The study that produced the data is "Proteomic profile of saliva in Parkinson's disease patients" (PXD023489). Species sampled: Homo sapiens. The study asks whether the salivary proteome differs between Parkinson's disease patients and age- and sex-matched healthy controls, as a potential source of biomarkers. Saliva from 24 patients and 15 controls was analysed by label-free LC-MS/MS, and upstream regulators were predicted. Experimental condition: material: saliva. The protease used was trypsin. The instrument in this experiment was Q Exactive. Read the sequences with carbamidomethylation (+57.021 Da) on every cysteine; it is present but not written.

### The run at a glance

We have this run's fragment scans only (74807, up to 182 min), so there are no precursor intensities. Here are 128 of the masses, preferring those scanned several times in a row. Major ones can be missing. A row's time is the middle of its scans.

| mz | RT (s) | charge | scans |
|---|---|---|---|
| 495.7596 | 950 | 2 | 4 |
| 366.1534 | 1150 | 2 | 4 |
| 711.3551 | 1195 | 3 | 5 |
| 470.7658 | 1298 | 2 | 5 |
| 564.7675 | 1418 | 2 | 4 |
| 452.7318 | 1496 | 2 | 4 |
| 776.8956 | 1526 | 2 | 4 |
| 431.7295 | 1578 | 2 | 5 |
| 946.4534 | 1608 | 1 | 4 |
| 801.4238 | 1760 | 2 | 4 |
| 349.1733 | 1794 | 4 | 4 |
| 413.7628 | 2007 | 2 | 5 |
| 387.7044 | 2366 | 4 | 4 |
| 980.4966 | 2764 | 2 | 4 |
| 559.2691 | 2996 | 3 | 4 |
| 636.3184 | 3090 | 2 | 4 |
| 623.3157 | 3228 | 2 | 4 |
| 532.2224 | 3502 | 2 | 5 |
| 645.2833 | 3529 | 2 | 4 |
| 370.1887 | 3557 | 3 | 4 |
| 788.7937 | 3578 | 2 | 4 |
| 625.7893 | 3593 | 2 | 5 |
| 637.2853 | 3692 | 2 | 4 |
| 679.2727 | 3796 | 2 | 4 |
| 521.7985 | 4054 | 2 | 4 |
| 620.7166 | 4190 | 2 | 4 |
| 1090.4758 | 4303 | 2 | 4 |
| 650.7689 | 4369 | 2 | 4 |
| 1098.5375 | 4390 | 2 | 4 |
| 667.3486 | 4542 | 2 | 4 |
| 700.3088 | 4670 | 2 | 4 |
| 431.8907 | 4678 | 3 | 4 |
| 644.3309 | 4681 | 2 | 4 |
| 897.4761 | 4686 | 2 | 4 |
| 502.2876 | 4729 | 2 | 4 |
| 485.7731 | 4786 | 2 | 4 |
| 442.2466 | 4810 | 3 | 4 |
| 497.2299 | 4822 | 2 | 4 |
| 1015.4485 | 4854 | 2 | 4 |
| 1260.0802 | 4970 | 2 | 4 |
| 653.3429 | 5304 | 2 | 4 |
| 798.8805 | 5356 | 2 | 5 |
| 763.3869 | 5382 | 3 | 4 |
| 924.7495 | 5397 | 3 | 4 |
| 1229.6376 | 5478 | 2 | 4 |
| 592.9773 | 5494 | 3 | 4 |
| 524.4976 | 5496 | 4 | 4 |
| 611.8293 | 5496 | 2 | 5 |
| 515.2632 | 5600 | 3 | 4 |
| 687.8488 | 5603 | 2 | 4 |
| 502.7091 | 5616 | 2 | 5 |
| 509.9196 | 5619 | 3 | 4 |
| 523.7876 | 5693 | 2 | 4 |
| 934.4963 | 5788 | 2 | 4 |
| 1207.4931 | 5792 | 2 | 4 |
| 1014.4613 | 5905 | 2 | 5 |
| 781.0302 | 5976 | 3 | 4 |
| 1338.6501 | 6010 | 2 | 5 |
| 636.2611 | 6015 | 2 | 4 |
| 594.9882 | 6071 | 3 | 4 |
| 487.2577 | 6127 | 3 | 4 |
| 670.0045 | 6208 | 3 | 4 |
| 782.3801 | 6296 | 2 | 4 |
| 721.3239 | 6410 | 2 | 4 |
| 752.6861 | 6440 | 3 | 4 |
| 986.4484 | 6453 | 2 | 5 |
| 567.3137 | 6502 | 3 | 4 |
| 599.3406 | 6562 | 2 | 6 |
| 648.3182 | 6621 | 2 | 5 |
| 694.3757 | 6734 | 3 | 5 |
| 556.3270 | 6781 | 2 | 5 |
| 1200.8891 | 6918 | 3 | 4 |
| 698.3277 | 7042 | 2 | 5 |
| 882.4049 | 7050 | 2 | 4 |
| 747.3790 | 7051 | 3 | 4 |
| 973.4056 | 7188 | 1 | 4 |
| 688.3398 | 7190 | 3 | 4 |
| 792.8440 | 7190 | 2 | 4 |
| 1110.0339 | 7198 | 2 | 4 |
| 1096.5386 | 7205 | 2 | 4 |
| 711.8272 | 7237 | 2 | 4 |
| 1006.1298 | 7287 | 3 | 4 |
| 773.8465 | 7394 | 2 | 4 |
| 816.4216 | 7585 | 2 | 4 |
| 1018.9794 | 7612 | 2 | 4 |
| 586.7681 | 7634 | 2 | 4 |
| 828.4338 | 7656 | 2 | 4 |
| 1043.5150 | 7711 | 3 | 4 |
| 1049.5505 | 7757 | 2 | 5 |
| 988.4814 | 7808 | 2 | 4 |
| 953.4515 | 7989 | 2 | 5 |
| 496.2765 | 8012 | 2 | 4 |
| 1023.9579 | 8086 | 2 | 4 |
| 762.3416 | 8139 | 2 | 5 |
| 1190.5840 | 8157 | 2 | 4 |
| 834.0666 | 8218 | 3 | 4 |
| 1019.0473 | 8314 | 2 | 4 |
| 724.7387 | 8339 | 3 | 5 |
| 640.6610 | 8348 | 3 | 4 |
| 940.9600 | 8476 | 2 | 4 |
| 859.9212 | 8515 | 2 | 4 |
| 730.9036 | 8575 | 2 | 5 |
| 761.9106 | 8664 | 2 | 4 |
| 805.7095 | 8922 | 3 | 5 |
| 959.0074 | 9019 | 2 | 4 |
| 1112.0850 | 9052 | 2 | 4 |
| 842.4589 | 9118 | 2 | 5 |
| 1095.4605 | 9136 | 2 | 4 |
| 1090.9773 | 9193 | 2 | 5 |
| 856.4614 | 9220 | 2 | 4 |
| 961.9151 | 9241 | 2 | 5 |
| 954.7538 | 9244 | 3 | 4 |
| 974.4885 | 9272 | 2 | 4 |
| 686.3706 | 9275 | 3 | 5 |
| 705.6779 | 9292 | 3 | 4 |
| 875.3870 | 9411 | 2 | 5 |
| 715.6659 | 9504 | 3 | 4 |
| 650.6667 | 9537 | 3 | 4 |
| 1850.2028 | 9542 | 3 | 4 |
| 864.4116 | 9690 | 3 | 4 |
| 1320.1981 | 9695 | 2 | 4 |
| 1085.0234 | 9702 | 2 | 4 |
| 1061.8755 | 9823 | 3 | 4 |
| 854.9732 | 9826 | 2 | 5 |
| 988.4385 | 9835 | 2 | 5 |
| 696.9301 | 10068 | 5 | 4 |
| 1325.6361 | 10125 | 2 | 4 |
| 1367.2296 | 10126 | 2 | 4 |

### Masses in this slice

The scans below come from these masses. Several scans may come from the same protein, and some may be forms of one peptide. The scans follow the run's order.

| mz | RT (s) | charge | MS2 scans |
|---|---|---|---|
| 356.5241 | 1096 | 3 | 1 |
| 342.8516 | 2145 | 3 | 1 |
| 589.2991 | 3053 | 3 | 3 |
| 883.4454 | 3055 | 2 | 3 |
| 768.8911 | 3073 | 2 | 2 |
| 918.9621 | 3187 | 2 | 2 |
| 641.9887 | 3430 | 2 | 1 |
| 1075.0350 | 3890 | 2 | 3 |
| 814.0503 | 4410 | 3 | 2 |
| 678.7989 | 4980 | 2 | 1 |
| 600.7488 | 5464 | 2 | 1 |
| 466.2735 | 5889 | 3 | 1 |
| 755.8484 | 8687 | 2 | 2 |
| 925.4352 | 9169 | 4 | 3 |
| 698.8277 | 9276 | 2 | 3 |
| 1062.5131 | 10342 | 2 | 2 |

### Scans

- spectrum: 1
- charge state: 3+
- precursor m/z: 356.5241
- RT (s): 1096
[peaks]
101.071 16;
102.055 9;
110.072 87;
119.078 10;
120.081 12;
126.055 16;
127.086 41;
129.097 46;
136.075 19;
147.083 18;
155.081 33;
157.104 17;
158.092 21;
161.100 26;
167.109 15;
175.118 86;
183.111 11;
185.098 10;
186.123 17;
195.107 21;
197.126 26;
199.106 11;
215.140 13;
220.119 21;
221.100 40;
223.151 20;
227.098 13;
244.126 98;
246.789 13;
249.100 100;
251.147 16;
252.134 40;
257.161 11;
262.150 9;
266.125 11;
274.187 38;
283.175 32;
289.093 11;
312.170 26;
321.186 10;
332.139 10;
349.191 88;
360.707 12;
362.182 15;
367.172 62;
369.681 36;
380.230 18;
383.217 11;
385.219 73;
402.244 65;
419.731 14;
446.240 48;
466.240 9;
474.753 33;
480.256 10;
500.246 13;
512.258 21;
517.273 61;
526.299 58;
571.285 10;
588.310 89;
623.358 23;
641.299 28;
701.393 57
Explained peaks:
y1	175.118
y2	274.187
y3	402.244
y4	517.273
y5	588.310
y6	701.393
y7^2	419.731
b3	367.172
b4	480.256
y1-NH3	158.092
y2-NH3	257.161
y3-NH3	385.219
y4-NH3	500.246
y5-NH3	571.285
y8-H2O^2	474.753
imm(Q)	101.071
imm(H)	110.072
Hits:
1. TQHIADQVR (confidence 99%)
Source protein: Cystatin-B (CSTB, P04080)

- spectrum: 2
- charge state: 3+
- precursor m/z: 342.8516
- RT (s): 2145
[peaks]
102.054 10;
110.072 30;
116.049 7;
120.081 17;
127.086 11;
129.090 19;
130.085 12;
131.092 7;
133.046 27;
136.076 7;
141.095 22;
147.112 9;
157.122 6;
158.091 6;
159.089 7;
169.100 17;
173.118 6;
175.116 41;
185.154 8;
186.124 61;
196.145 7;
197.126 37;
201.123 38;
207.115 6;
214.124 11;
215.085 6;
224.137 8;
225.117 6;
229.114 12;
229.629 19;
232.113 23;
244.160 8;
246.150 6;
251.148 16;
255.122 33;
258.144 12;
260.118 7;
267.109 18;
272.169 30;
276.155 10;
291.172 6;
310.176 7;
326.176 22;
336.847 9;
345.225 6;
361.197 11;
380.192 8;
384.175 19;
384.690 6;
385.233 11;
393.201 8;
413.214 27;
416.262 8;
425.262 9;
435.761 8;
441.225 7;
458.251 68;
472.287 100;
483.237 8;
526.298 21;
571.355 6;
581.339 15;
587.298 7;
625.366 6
Explained peaks:
y1	147.112
y2	276.155
y3	413.214
y4	526.298
y5	625.366
y6^2	393.201
y1-NH3	130.085
y2-H2O	258.144
y6-NH3^2	384.690
b2-H2O	224.137
b4-H2O	483.237
precursor-H2O^3	336.847
imm(E)	102.054
imm(H)	110.072
Hits:
1. QLCVLHEK (confidence 99%)
Source protein: Albumin (ALB, P02768)

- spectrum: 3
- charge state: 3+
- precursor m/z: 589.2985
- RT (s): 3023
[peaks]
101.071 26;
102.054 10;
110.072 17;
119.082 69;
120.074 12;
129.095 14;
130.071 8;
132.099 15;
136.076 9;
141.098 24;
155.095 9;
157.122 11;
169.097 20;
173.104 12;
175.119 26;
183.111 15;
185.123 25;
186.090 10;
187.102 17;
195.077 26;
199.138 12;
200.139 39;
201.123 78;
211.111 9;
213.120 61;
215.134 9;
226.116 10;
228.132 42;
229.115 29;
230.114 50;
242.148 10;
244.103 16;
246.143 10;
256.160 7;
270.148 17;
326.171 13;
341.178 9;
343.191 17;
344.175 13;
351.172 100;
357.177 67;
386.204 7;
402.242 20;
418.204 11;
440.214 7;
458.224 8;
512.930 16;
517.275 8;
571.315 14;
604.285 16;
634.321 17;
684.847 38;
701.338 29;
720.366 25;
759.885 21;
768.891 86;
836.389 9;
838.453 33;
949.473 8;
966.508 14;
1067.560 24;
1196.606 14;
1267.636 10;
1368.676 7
Relative to scan 1, the neutral mass is about 698.32 Da heavier. The peaks in common include scan 1's y1, y3 and y4. Moved by the same mass, divided by the ion's charge: scan 1's y7^2 to 768.891 (y14^2 here).
Explained peaks:
y1	175.119
y3	402.242
y4	517.275
y7	838.453
y8	966.508
y9	1067.560
y10	1196.606
y11	1267.636
y11^2	634.321
y12	1368.676
y12^2	684.847
y13^2	720.366
y14^2	768.891
y14^3	512.930
b2	230.114
y8-NH3	949.473
y14-H2O^2	759.885
imm(Q)	101.071
imm(E)	102.054
imm(H)	110.072
Hits:
1. TQPATAETQHIADQVR (confidence 99%)
Source protein: Cystatin-B (CSTB, P04080)

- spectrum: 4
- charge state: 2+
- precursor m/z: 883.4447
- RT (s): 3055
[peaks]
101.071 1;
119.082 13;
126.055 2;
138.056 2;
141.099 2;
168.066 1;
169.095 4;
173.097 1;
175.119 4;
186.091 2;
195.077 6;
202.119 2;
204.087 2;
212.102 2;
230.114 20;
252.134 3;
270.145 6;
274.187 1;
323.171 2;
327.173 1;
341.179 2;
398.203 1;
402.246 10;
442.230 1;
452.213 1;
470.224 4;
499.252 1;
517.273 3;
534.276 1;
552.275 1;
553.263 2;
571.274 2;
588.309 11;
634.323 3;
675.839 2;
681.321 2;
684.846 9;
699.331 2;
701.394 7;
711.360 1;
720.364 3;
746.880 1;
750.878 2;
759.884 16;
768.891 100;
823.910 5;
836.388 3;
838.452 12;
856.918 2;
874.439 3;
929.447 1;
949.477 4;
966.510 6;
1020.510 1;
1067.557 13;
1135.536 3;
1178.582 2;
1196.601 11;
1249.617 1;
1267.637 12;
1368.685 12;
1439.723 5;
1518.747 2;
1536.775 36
The same neutral mass as scan 3, in a different charge state. Shared peaks include that scan's y9, y10, y11, y11^2, y12, y12^2, y13^2 and y14^2.
Explained peaks:
y1	175.119
y2	274.187
y3	402.246
y4	517.273
y5	588.309
y6	701.394
y7	838.452
y8	966.510
y9	1067.557
y10	1196.601
y11	1267.637
y11^2	634.323
y12	1368.685
y12^2	684.846
y13	1439.723
y13^2	720.364
y14	1536.775
y14^2	768.891
b2	230.114
b4	398.203
b5	499.252
b7	699.331
b11	1178.582
b12	1249.617
y8-NH3	949.477
y12-H2O^2	675.839
y13-H2O^2	711.360
y14-H2O^2	759.884
y15-H2O^2	823.910
b2-H2O	212.102
b6-H2O	552.275
b6-NH3	553.263
b7-H2O	681.321
a2	202.119
precursor-H2O^2	874.439
internal-PAT-H2O	252.134
internal-PAT	270.145
internal-PATA	341.179
internal-PATAE	470.224
internal-PATAET	571.274
imm(Q)	101.071
Hits:
1. TQPATAETQHIADQVR (confidence 99%)
Source protein: Cystatin-B (CSTB, P04080)

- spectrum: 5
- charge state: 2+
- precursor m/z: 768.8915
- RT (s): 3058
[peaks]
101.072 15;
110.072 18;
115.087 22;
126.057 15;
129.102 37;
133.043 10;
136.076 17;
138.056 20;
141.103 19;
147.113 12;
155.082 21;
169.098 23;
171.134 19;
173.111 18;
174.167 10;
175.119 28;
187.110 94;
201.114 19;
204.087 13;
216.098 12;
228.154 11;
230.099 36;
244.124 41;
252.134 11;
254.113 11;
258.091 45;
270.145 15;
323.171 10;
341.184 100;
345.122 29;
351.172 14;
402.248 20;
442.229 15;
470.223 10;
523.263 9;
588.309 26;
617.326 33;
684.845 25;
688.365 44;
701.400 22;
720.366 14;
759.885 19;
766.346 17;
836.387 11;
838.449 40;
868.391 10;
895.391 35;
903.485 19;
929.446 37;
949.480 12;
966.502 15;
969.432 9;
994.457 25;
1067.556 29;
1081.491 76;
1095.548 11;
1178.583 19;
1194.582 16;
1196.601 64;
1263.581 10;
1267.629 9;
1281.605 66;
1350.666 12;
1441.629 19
Relative to scan 3, the neutral mass is about 229.11 Da lighter. The peaks in common include that scan's y3, y7, y8, y9, y10, y11, y12^2 and y13^2.
Explained peaks:
y1	175.119
y3	402.248
y5	588.309
y6	701.400
y7	838.449
y8	966.502
y9	1067.556
y10	1196.601
y11	1267.629
y12^2	684.845
y13^2	720.366
b2	169.098
b3	270.145
b4	341.184
b5	470.223
b8	836.387
b9	949.480
b12	1263.581
y10-H2O	1178.583
y12-H2O	1350.666
b3-H2O	252.134
b4-H2O	323.171
a2	141.103
a5	442.229
precursor-H2O^2	759.885
imm(Q)	101.072
imm(H)	110.072
Hits:
1. PATAETQHIADQVR (confidence 99%)
Source protein: Cystatin-B (CSTB, P04080)

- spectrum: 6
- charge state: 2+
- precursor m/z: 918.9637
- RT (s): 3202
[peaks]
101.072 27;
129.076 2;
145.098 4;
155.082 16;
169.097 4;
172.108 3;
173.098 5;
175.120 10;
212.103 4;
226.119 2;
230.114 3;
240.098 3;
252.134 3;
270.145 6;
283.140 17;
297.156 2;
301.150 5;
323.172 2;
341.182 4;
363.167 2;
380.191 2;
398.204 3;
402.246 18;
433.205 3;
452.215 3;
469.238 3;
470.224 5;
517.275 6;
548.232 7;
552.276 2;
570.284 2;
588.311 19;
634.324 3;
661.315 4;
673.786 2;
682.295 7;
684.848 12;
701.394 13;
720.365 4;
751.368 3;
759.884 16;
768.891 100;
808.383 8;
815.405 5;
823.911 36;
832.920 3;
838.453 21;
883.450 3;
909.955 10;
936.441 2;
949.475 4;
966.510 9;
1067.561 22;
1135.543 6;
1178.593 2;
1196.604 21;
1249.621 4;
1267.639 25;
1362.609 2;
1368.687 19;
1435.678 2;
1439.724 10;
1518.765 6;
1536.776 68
Against scan 4, the neutral mass is about 71.04 Da heavier. Shared peaks include scan 4's y11, y11^2, y12, y12^2, y13, y13^2, y14 and y14^2. Shifted by that mass: scan 4's b2 to 301.150 (b3 here), b4 to 469.238 (b5 here), b5 to 570.284 (b6 here), b11 to 1249.621 (b12 here).
Explained peaks:
y1	175.120
y3	402.246
y4	517.275
y5	588.311
y6	701.394
y7	838.453
y8	966.510
y9	1067.561
y10	1196.604
y11	1267.639
y11^2	634.324
y12	1368.687
y12^2	684.848
y13	1439.724
y13^2	720.365
y14	1536.776
y14^2	768.891
y15^2	832.920
y16^2	883.450
b3	301.150
b4	398.204
b5	469.238
b6	570.284
b12	1249.621
b14	1435.678
y8-NH3	949.475
y10-H2O	1178.593
y14-H2O	1518.765
y14-H2O^2	759.884
y15-H2O^2	823.911
b2-H2O	155.082
b3-H2O	283.140
b4-H2O	380.191
b5-NH3	452.215
b6-H2O	552.276
a2	145.098
precursor-H2O^2	909.955
internal-PA	169.097
internal-TQ-H2O	212.103
internal-QP	226.119
internal-TQ	230.114
internal-PAT-H2O	252.134
internal-PAT	270.145
internal-QPA	297.156
internal-PATA	341.182
internal-PATAE	470.224
imm(Q)	101.072
Hits:
1. ATQPATAETQHIADQVR (confidence 99%)
Source protein: Cystatin-B (CSTB, P04080)

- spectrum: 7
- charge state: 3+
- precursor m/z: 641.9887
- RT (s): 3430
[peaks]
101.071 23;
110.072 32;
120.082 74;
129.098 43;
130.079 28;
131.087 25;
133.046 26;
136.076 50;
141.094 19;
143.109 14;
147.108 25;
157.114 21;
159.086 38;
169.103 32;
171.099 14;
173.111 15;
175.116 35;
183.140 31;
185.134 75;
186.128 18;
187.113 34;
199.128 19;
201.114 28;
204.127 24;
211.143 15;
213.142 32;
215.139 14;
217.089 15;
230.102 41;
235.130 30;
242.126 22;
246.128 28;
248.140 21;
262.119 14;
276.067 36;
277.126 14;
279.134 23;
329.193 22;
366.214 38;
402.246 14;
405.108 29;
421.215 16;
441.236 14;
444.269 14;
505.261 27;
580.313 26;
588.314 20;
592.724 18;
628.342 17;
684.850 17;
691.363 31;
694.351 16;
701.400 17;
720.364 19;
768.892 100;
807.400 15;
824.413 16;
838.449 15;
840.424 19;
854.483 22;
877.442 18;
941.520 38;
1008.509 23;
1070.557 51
Compared with scan 6, the neutral mass is about 87.03 Da heavier. Shared peaks include that scan's y1, y3, y5, y6, y7, y12^2, y13^2 and y14^2.
Explained peaks:
y1	175.116
y3	402.246
y5	588.314
y6	701.400
y7	838.449
y12^2	684.850
y13^2	720.364
y14^2	768.892
y15-NH3^2	824.413
imm(Q)	101.071
imm(H)	110.072
Hits:
1. SATQPATAETQHIADQVR (confidence 90%)
Source protein: Cystatin-B (CSTB, P04080)

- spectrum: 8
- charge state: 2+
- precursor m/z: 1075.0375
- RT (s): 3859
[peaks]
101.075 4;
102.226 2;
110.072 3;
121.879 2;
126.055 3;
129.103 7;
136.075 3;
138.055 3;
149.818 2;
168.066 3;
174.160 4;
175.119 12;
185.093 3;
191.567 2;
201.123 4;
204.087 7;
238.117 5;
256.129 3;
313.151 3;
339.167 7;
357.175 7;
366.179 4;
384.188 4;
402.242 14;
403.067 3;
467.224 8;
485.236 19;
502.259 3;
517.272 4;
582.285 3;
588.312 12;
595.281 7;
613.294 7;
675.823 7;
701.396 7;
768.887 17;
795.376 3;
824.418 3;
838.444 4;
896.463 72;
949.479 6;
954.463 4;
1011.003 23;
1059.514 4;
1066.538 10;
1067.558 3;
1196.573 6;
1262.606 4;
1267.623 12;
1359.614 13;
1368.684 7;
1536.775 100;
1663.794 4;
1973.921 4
Against scan 7, the neutral mass is about 225.12 Da heavier. Recurring here: scan 7's y1, y3, y5, y6, y7 and y14^2.
Explained peaks:
y1	175.119
y3	402.242
y4	517.272
y5	588.312
y6	701.396
y7	838.444
y9	1067.558
y11	1267.623
y12	1368.684
y14	1536.775
y14^2	768.887
y19^2	1011.003
b4	313.151
b5	384.188
b6	485.236
b7	613.294
y8-NH3	949.479
y15-NH3^2	824.418
b5-H2O	366.179
b6-H2O	467.224
b7-H2O	595.281
internal-PS	185.093
internal-APS-H2O	238.117
internal-APS	256.129
internal-PSAT	357.175
internal-PSATQP	582.285
imm(H)	110.072
Hits:
1. GAPSATQPATAETQHIADQVR (confidence 99%)
Source protein: Cystatin-B (CSTB, P04080)

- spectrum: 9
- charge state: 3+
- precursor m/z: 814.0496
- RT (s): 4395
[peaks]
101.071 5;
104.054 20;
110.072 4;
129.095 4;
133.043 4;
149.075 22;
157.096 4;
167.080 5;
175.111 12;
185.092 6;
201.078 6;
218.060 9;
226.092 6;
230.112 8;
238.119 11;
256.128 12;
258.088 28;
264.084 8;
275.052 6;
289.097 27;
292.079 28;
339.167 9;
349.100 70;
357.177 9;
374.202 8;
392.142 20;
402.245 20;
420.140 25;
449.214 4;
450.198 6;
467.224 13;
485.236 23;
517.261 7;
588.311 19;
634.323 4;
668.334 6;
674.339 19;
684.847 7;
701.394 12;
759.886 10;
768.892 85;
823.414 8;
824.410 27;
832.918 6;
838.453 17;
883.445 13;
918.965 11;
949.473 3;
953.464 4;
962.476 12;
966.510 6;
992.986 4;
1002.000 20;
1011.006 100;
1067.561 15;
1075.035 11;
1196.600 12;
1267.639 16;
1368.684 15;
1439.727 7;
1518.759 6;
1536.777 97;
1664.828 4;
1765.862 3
Against scan 8, this peptide measures about 291.07 Da heavier. Recurring here: scan 8's y6, y7, y9, y11, y12, y14, y14^2 and y19^2.
Explained peaks:
y3	402.245
y5	588.311
y6	701.394
y7	838.453
y8	966.510
y9	1067.561
y10	1196.600
y11	1267.639
y11^2	634.323
y12	1368.684
y12^2	684.847
y13	1439.727
y14	1536.777
y14^2	768.892
y15	1664.828
y15^2	832.918
y16^2	883.445
y17^2	918.965
y18^2	962.476
y19^2	1011.006
y21^2	1075.035
b2	292.079
b3	349.100
b4	420.140
y14-H2O	1518.759
y14-H2O^2	759.886
y15-NH3^2	824.410
y19-H2O^2	1002.000
a2	264.084
a4	392.142
internal-PS-CO	157.096
internal-PS-H2O	167.080
internal-PS	185.092
internal-CG	218.060
internal-TQ	230.112
internal-APS-H2O	238.119
internal-APS	256.128
internal-CGA	289.097
internal-PSAT	357.177
internal-PSATQ	485.236
imm(Q)	101.071
imm(M)	104.054
imm(H)	110.072
imm(C(cam))	133.043
Hits:
1. MCGAPSATQPATAETQHIADQVR (confidence 99%)
Source protein: Cystatin-B (CSTB, P04080)

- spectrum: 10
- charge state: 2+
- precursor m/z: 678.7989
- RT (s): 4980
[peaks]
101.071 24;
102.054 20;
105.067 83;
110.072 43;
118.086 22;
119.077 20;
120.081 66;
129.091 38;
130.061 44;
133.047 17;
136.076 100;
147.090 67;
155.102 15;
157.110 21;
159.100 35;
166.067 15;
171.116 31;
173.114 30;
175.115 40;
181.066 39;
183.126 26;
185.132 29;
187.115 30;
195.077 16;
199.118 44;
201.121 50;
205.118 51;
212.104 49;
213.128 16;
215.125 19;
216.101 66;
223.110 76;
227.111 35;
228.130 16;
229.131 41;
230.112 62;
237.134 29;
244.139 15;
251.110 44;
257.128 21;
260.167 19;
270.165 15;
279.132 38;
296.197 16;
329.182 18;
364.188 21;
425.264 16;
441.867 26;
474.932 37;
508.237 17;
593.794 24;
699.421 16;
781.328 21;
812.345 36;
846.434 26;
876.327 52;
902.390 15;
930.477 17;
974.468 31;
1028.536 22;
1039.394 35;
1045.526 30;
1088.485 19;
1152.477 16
Explained peaks:
y1	118.086
y2	205.118
b7	876.327
b8	1039.394
b9	1152.477
b9-CH4SO	1088.485
imm(E)	102.054
imm(Y)	136.076
Hits:
1. RM[+15.9949]PCAEDYLSV (confidence 60%)
2. another sequence or form (confidence 40%)
Source protein: Albumin (ALB, P02768), if the peptide is right

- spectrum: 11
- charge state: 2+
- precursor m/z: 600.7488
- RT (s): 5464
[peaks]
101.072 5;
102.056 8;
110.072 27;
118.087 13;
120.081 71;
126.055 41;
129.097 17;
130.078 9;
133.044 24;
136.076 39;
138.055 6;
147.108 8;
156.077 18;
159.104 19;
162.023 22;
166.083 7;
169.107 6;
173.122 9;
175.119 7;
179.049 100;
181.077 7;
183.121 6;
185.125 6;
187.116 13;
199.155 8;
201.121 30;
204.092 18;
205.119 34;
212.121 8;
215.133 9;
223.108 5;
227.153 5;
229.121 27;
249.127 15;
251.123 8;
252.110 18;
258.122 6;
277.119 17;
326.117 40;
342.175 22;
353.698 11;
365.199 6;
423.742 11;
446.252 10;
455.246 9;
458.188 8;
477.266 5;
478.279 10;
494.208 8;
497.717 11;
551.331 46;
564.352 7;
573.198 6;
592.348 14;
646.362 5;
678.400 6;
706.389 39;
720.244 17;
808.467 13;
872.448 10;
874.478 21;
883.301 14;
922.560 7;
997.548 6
Explained peaks:
y1	118.087
y2	205.119
b6	720.244
b7	883.301
imm(E)	102.056
imm(C(cam))	133.044
imm(Y)	136.076
Hits:
1. M[+15.9949]PCAEDYLSV (confidence 60%)
2. another sequence or form (confidence 40%)
Source protein: Albumin (ALB, P02768), if the peptide is right

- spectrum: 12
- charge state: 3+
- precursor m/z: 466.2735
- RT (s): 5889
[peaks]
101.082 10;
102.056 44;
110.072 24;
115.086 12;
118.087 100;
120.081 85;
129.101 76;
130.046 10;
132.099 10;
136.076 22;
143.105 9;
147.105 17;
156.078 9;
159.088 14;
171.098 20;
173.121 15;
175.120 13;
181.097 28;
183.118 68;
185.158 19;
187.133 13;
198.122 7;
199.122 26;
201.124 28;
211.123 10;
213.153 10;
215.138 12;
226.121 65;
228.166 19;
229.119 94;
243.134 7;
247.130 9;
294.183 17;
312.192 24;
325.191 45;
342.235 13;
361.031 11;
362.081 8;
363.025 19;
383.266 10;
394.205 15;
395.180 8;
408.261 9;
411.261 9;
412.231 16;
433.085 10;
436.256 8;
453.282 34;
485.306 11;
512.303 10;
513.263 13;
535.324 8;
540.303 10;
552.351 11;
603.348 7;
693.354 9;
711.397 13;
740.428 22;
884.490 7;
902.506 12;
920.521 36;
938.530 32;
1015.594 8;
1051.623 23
Explained peaks:
y1	118.087
y2	247.130
b4	453.282
b5	552.351
b7	740.428
b9	938.530
b10	1051.623
y2-H2O	229.119
b4-NH3	436.256
b5-NH3	535.324
b9-H2O	920.521
internal-PTL-H2O	294.183
internal-PTL	312.192
internal-PTLV	411.261
internal-PQVST	513.263
internal-PTLVE	540.303
imm(E)	102.056
Hits:
1. KVPQVSTPTLVEV (confidence 99%)
Source protein: Albumin (ALB, P02768)

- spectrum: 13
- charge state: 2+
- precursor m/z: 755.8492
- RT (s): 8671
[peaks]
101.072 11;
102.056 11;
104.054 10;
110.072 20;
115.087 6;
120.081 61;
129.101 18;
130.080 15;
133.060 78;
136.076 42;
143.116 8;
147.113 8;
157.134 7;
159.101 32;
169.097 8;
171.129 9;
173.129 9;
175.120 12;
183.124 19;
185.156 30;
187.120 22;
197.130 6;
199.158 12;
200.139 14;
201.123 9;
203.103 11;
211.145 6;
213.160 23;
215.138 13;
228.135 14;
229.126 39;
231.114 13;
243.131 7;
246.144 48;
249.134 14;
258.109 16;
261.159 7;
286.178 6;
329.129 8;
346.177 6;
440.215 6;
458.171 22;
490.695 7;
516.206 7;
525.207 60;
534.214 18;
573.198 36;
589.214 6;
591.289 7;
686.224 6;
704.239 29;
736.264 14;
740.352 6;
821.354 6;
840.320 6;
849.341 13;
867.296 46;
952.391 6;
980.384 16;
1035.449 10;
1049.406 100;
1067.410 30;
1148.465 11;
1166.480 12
Explained peaks:
y1	133.060
y2	246.144
b5	589.214
b6	704.239
b7	867.296
b8	980.384
b9	1067.410
b10	1166.480
y2-H2O	228.135
b6-H2O	686.224
b9-H2O	1049.406
b10-H2O	1148.465
a8	952.391
internal-SVV	286.178
internal-PCA	329.129
internal-PCAE	458.171
internal-PCAED	573.198
internal-PCAEDY	736.264
imm(E)	102.056
imm(M)	104.054
imm(Y)	136.076
Hits:
1. MPCAEDYLSVVLN (confidence 99%)
Source protein: Albumin (ALB, P02768)

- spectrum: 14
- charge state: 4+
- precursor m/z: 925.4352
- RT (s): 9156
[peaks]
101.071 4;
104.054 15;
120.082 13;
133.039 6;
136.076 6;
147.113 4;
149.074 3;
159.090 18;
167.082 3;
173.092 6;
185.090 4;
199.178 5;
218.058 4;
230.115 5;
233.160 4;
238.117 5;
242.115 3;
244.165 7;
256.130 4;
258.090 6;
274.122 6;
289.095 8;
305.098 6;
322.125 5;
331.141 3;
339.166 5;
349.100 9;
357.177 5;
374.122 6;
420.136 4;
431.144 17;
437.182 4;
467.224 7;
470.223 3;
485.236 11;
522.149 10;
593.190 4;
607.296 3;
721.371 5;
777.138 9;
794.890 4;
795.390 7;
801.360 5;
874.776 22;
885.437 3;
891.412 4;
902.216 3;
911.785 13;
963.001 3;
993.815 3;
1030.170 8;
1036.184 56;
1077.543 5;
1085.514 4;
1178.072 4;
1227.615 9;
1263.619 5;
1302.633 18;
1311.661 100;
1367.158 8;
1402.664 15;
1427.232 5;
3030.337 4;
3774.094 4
Explained peaks:
y1	147.113
y21^2	1227.615
y23^2	1311.661
y23^3	874.776
y28^3	1036.184
b2	305.098
b4	522.149
b5	593.190
internal-PS-H2O	167.082
internal-AT	173.092
internal-PS	185.090
internal-CG	218.058
internal-TQ	230.115
internal-APS-H2O	238.117
internal-APS	256.130
internal-CGA	289.095
internal-MCG	349.100
internal-PSAT	357.177
internal-MCGA	420.136
internal-PATAE	470.223
internal-PSATQ	485.236
imm(Q)	101.071
imm(M)	104.054
Hits:
1. [+42.0106]-MMCGAPSATQPATAETQHIADQVRSQLEEKENK (confidence 35%)
2. another sequence or form (confidence 65%)
Source protein: Cystatin-B (CSTB, P04080), if the peptide is right

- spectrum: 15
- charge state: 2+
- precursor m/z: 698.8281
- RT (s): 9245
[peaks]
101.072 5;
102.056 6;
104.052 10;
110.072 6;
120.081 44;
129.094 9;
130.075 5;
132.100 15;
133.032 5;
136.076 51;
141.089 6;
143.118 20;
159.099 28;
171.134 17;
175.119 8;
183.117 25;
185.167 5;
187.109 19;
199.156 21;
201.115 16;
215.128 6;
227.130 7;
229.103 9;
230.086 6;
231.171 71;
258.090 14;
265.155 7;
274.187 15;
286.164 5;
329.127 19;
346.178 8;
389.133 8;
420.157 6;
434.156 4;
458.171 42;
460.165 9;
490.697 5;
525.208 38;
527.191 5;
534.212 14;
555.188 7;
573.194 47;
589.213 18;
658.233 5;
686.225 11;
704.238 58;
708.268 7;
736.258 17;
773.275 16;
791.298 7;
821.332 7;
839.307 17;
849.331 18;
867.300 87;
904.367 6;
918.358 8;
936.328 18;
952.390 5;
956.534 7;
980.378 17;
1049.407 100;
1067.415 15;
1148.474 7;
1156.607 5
Relative to scan 13, this peptide measures about 114.04 Da lighter. The peaks in common include that scan's b5, b6, b7, b8 and b9. Moved by the same mass: that scan's y2 to 132.100 (y1 here).
Explained peaks:
y1	132.100
y2	231.171
b2	229.103
b3	389.133
b4	460.165
b5	589.213
b6	704.238
b7	867.300
b8	980.378
b9	1067.415
b6-H2O	686.225
b9-H2O	1049.407
b10-H2O	1148.474
a7	839.307
a8	952.390
internal-SV	187.109
internal-PC	258.090
internal-PCA	329.127
internal-PCAE	458.171
internal-PCAED	573.194
internal-PCAEDY	736.258
imm(E)	102.056
imm(M)	104.052
imm(Y)	136.076
Hits:
1. MPCAEDYLSVVL (confidence 99%)
Source protein: Albumin (ALB, P02768)

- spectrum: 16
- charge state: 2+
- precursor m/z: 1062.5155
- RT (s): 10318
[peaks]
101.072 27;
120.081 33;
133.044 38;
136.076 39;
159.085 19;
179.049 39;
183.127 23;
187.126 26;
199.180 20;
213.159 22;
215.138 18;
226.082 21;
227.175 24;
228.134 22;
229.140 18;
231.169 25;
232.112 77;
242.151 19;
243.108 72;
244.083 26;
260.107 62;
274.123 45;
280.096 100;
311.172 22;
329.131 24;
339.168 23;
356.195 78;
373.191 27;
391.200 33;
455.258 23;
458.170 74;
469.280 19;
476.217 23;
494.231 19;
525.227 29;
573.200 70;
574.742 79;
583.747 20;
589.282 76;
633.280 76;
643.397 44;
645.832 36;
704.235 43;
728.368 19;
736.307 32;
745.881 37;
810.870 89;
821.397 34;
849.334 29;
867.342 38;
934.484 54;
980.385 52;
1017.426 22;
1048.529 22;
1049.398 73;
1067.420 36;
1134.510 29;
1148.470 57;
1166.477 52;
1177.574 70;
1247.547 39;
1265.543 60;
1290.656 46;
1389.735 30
Compared with scan 13, the neutral mass is about 613.33 Da heavier. Shared peaks include scan 13's b6, b8, b9 and b10.
Explained peaks:
y2	231.169
y3	391.200
b6	704.235
b8	980.385
b9	1067.420
b10	1166.477
b11	1265.543
y2-H2O	213.159
y3-H2O	373.191
b9-H2O	1049.398
b10-H2O	1148.470
b11-H2O	1247.547
imm(Q)	101.072
imm(C(cam))	133.044
imm(Y)	136.076
Hits:
1. MPCAEDYLSVVLNQLCVL (confidence 90%)
Source protein: Albumin (ALB, P02768)

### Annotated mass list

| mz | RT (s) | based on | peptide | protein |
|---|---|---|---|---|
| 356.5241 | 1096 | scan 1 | TQHIADQVR | CSTB |
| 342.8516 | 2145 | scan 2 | QLCVLHEK | ALB |
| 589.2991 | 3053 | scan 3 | TQPATAETQHIADQVR | CSTB |
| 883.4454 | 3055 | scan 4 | TQPATAETQHIADQVR | CSTB |
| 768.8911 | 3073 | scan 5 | PATAETQHIADQVR | CSTB |
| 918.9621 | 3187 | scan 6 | ATQPATAETQHIADQVR | CSTB |
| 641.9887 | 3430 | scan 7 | SATQPATAETQHIADQVR | CSTB |
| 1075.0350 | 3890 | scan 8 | GAPSATQPATAETQHIADQVR | CSTB |
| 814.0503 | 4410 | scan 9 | MCGAPSATQPATAETQHIADQVR | CSTB |
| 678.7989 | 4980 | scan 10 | RM[+15.9949]PCAEDYLSV (uncertain) | ALB, if the peptide is right |
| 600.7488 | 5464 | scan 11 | M[+15.9949]PCAEDYLSV (uncertain) | ALB, if the peptide is right |
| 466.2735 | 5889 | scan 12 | KVPQVSTPTLVEV | ALB |
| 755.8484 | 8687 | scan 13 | MPCAEDYLSVVLN | ALB |
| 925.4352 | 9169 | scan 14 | [+42.0106]-MMCGAPSATQPATAETQHIADQVRSQLEEKENK (only a guess) | CSTB, if the peptide is right |
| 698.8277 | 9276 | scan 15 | MPCAEDYLSVVL | ALB |
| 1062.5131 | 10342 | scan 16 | MPCAEDYLSVVLNQLCVL | ALB |

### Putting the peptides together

- Scans 1, 3, 4, 5, 6, 7, 8 and 9: 7 peptides of Cystatin-B (CSTB, P04080). These scans cover residues 2-24 of its 98 residues. Scan 14 may belong here too.
- Scans 2, 12, 13, 15 and 16: 5 peptides of Albumin (ALB, P02768). These scans cover residues 438-450 and 470-490 of its 609 residues. Scans 10 and 11 may belong here too.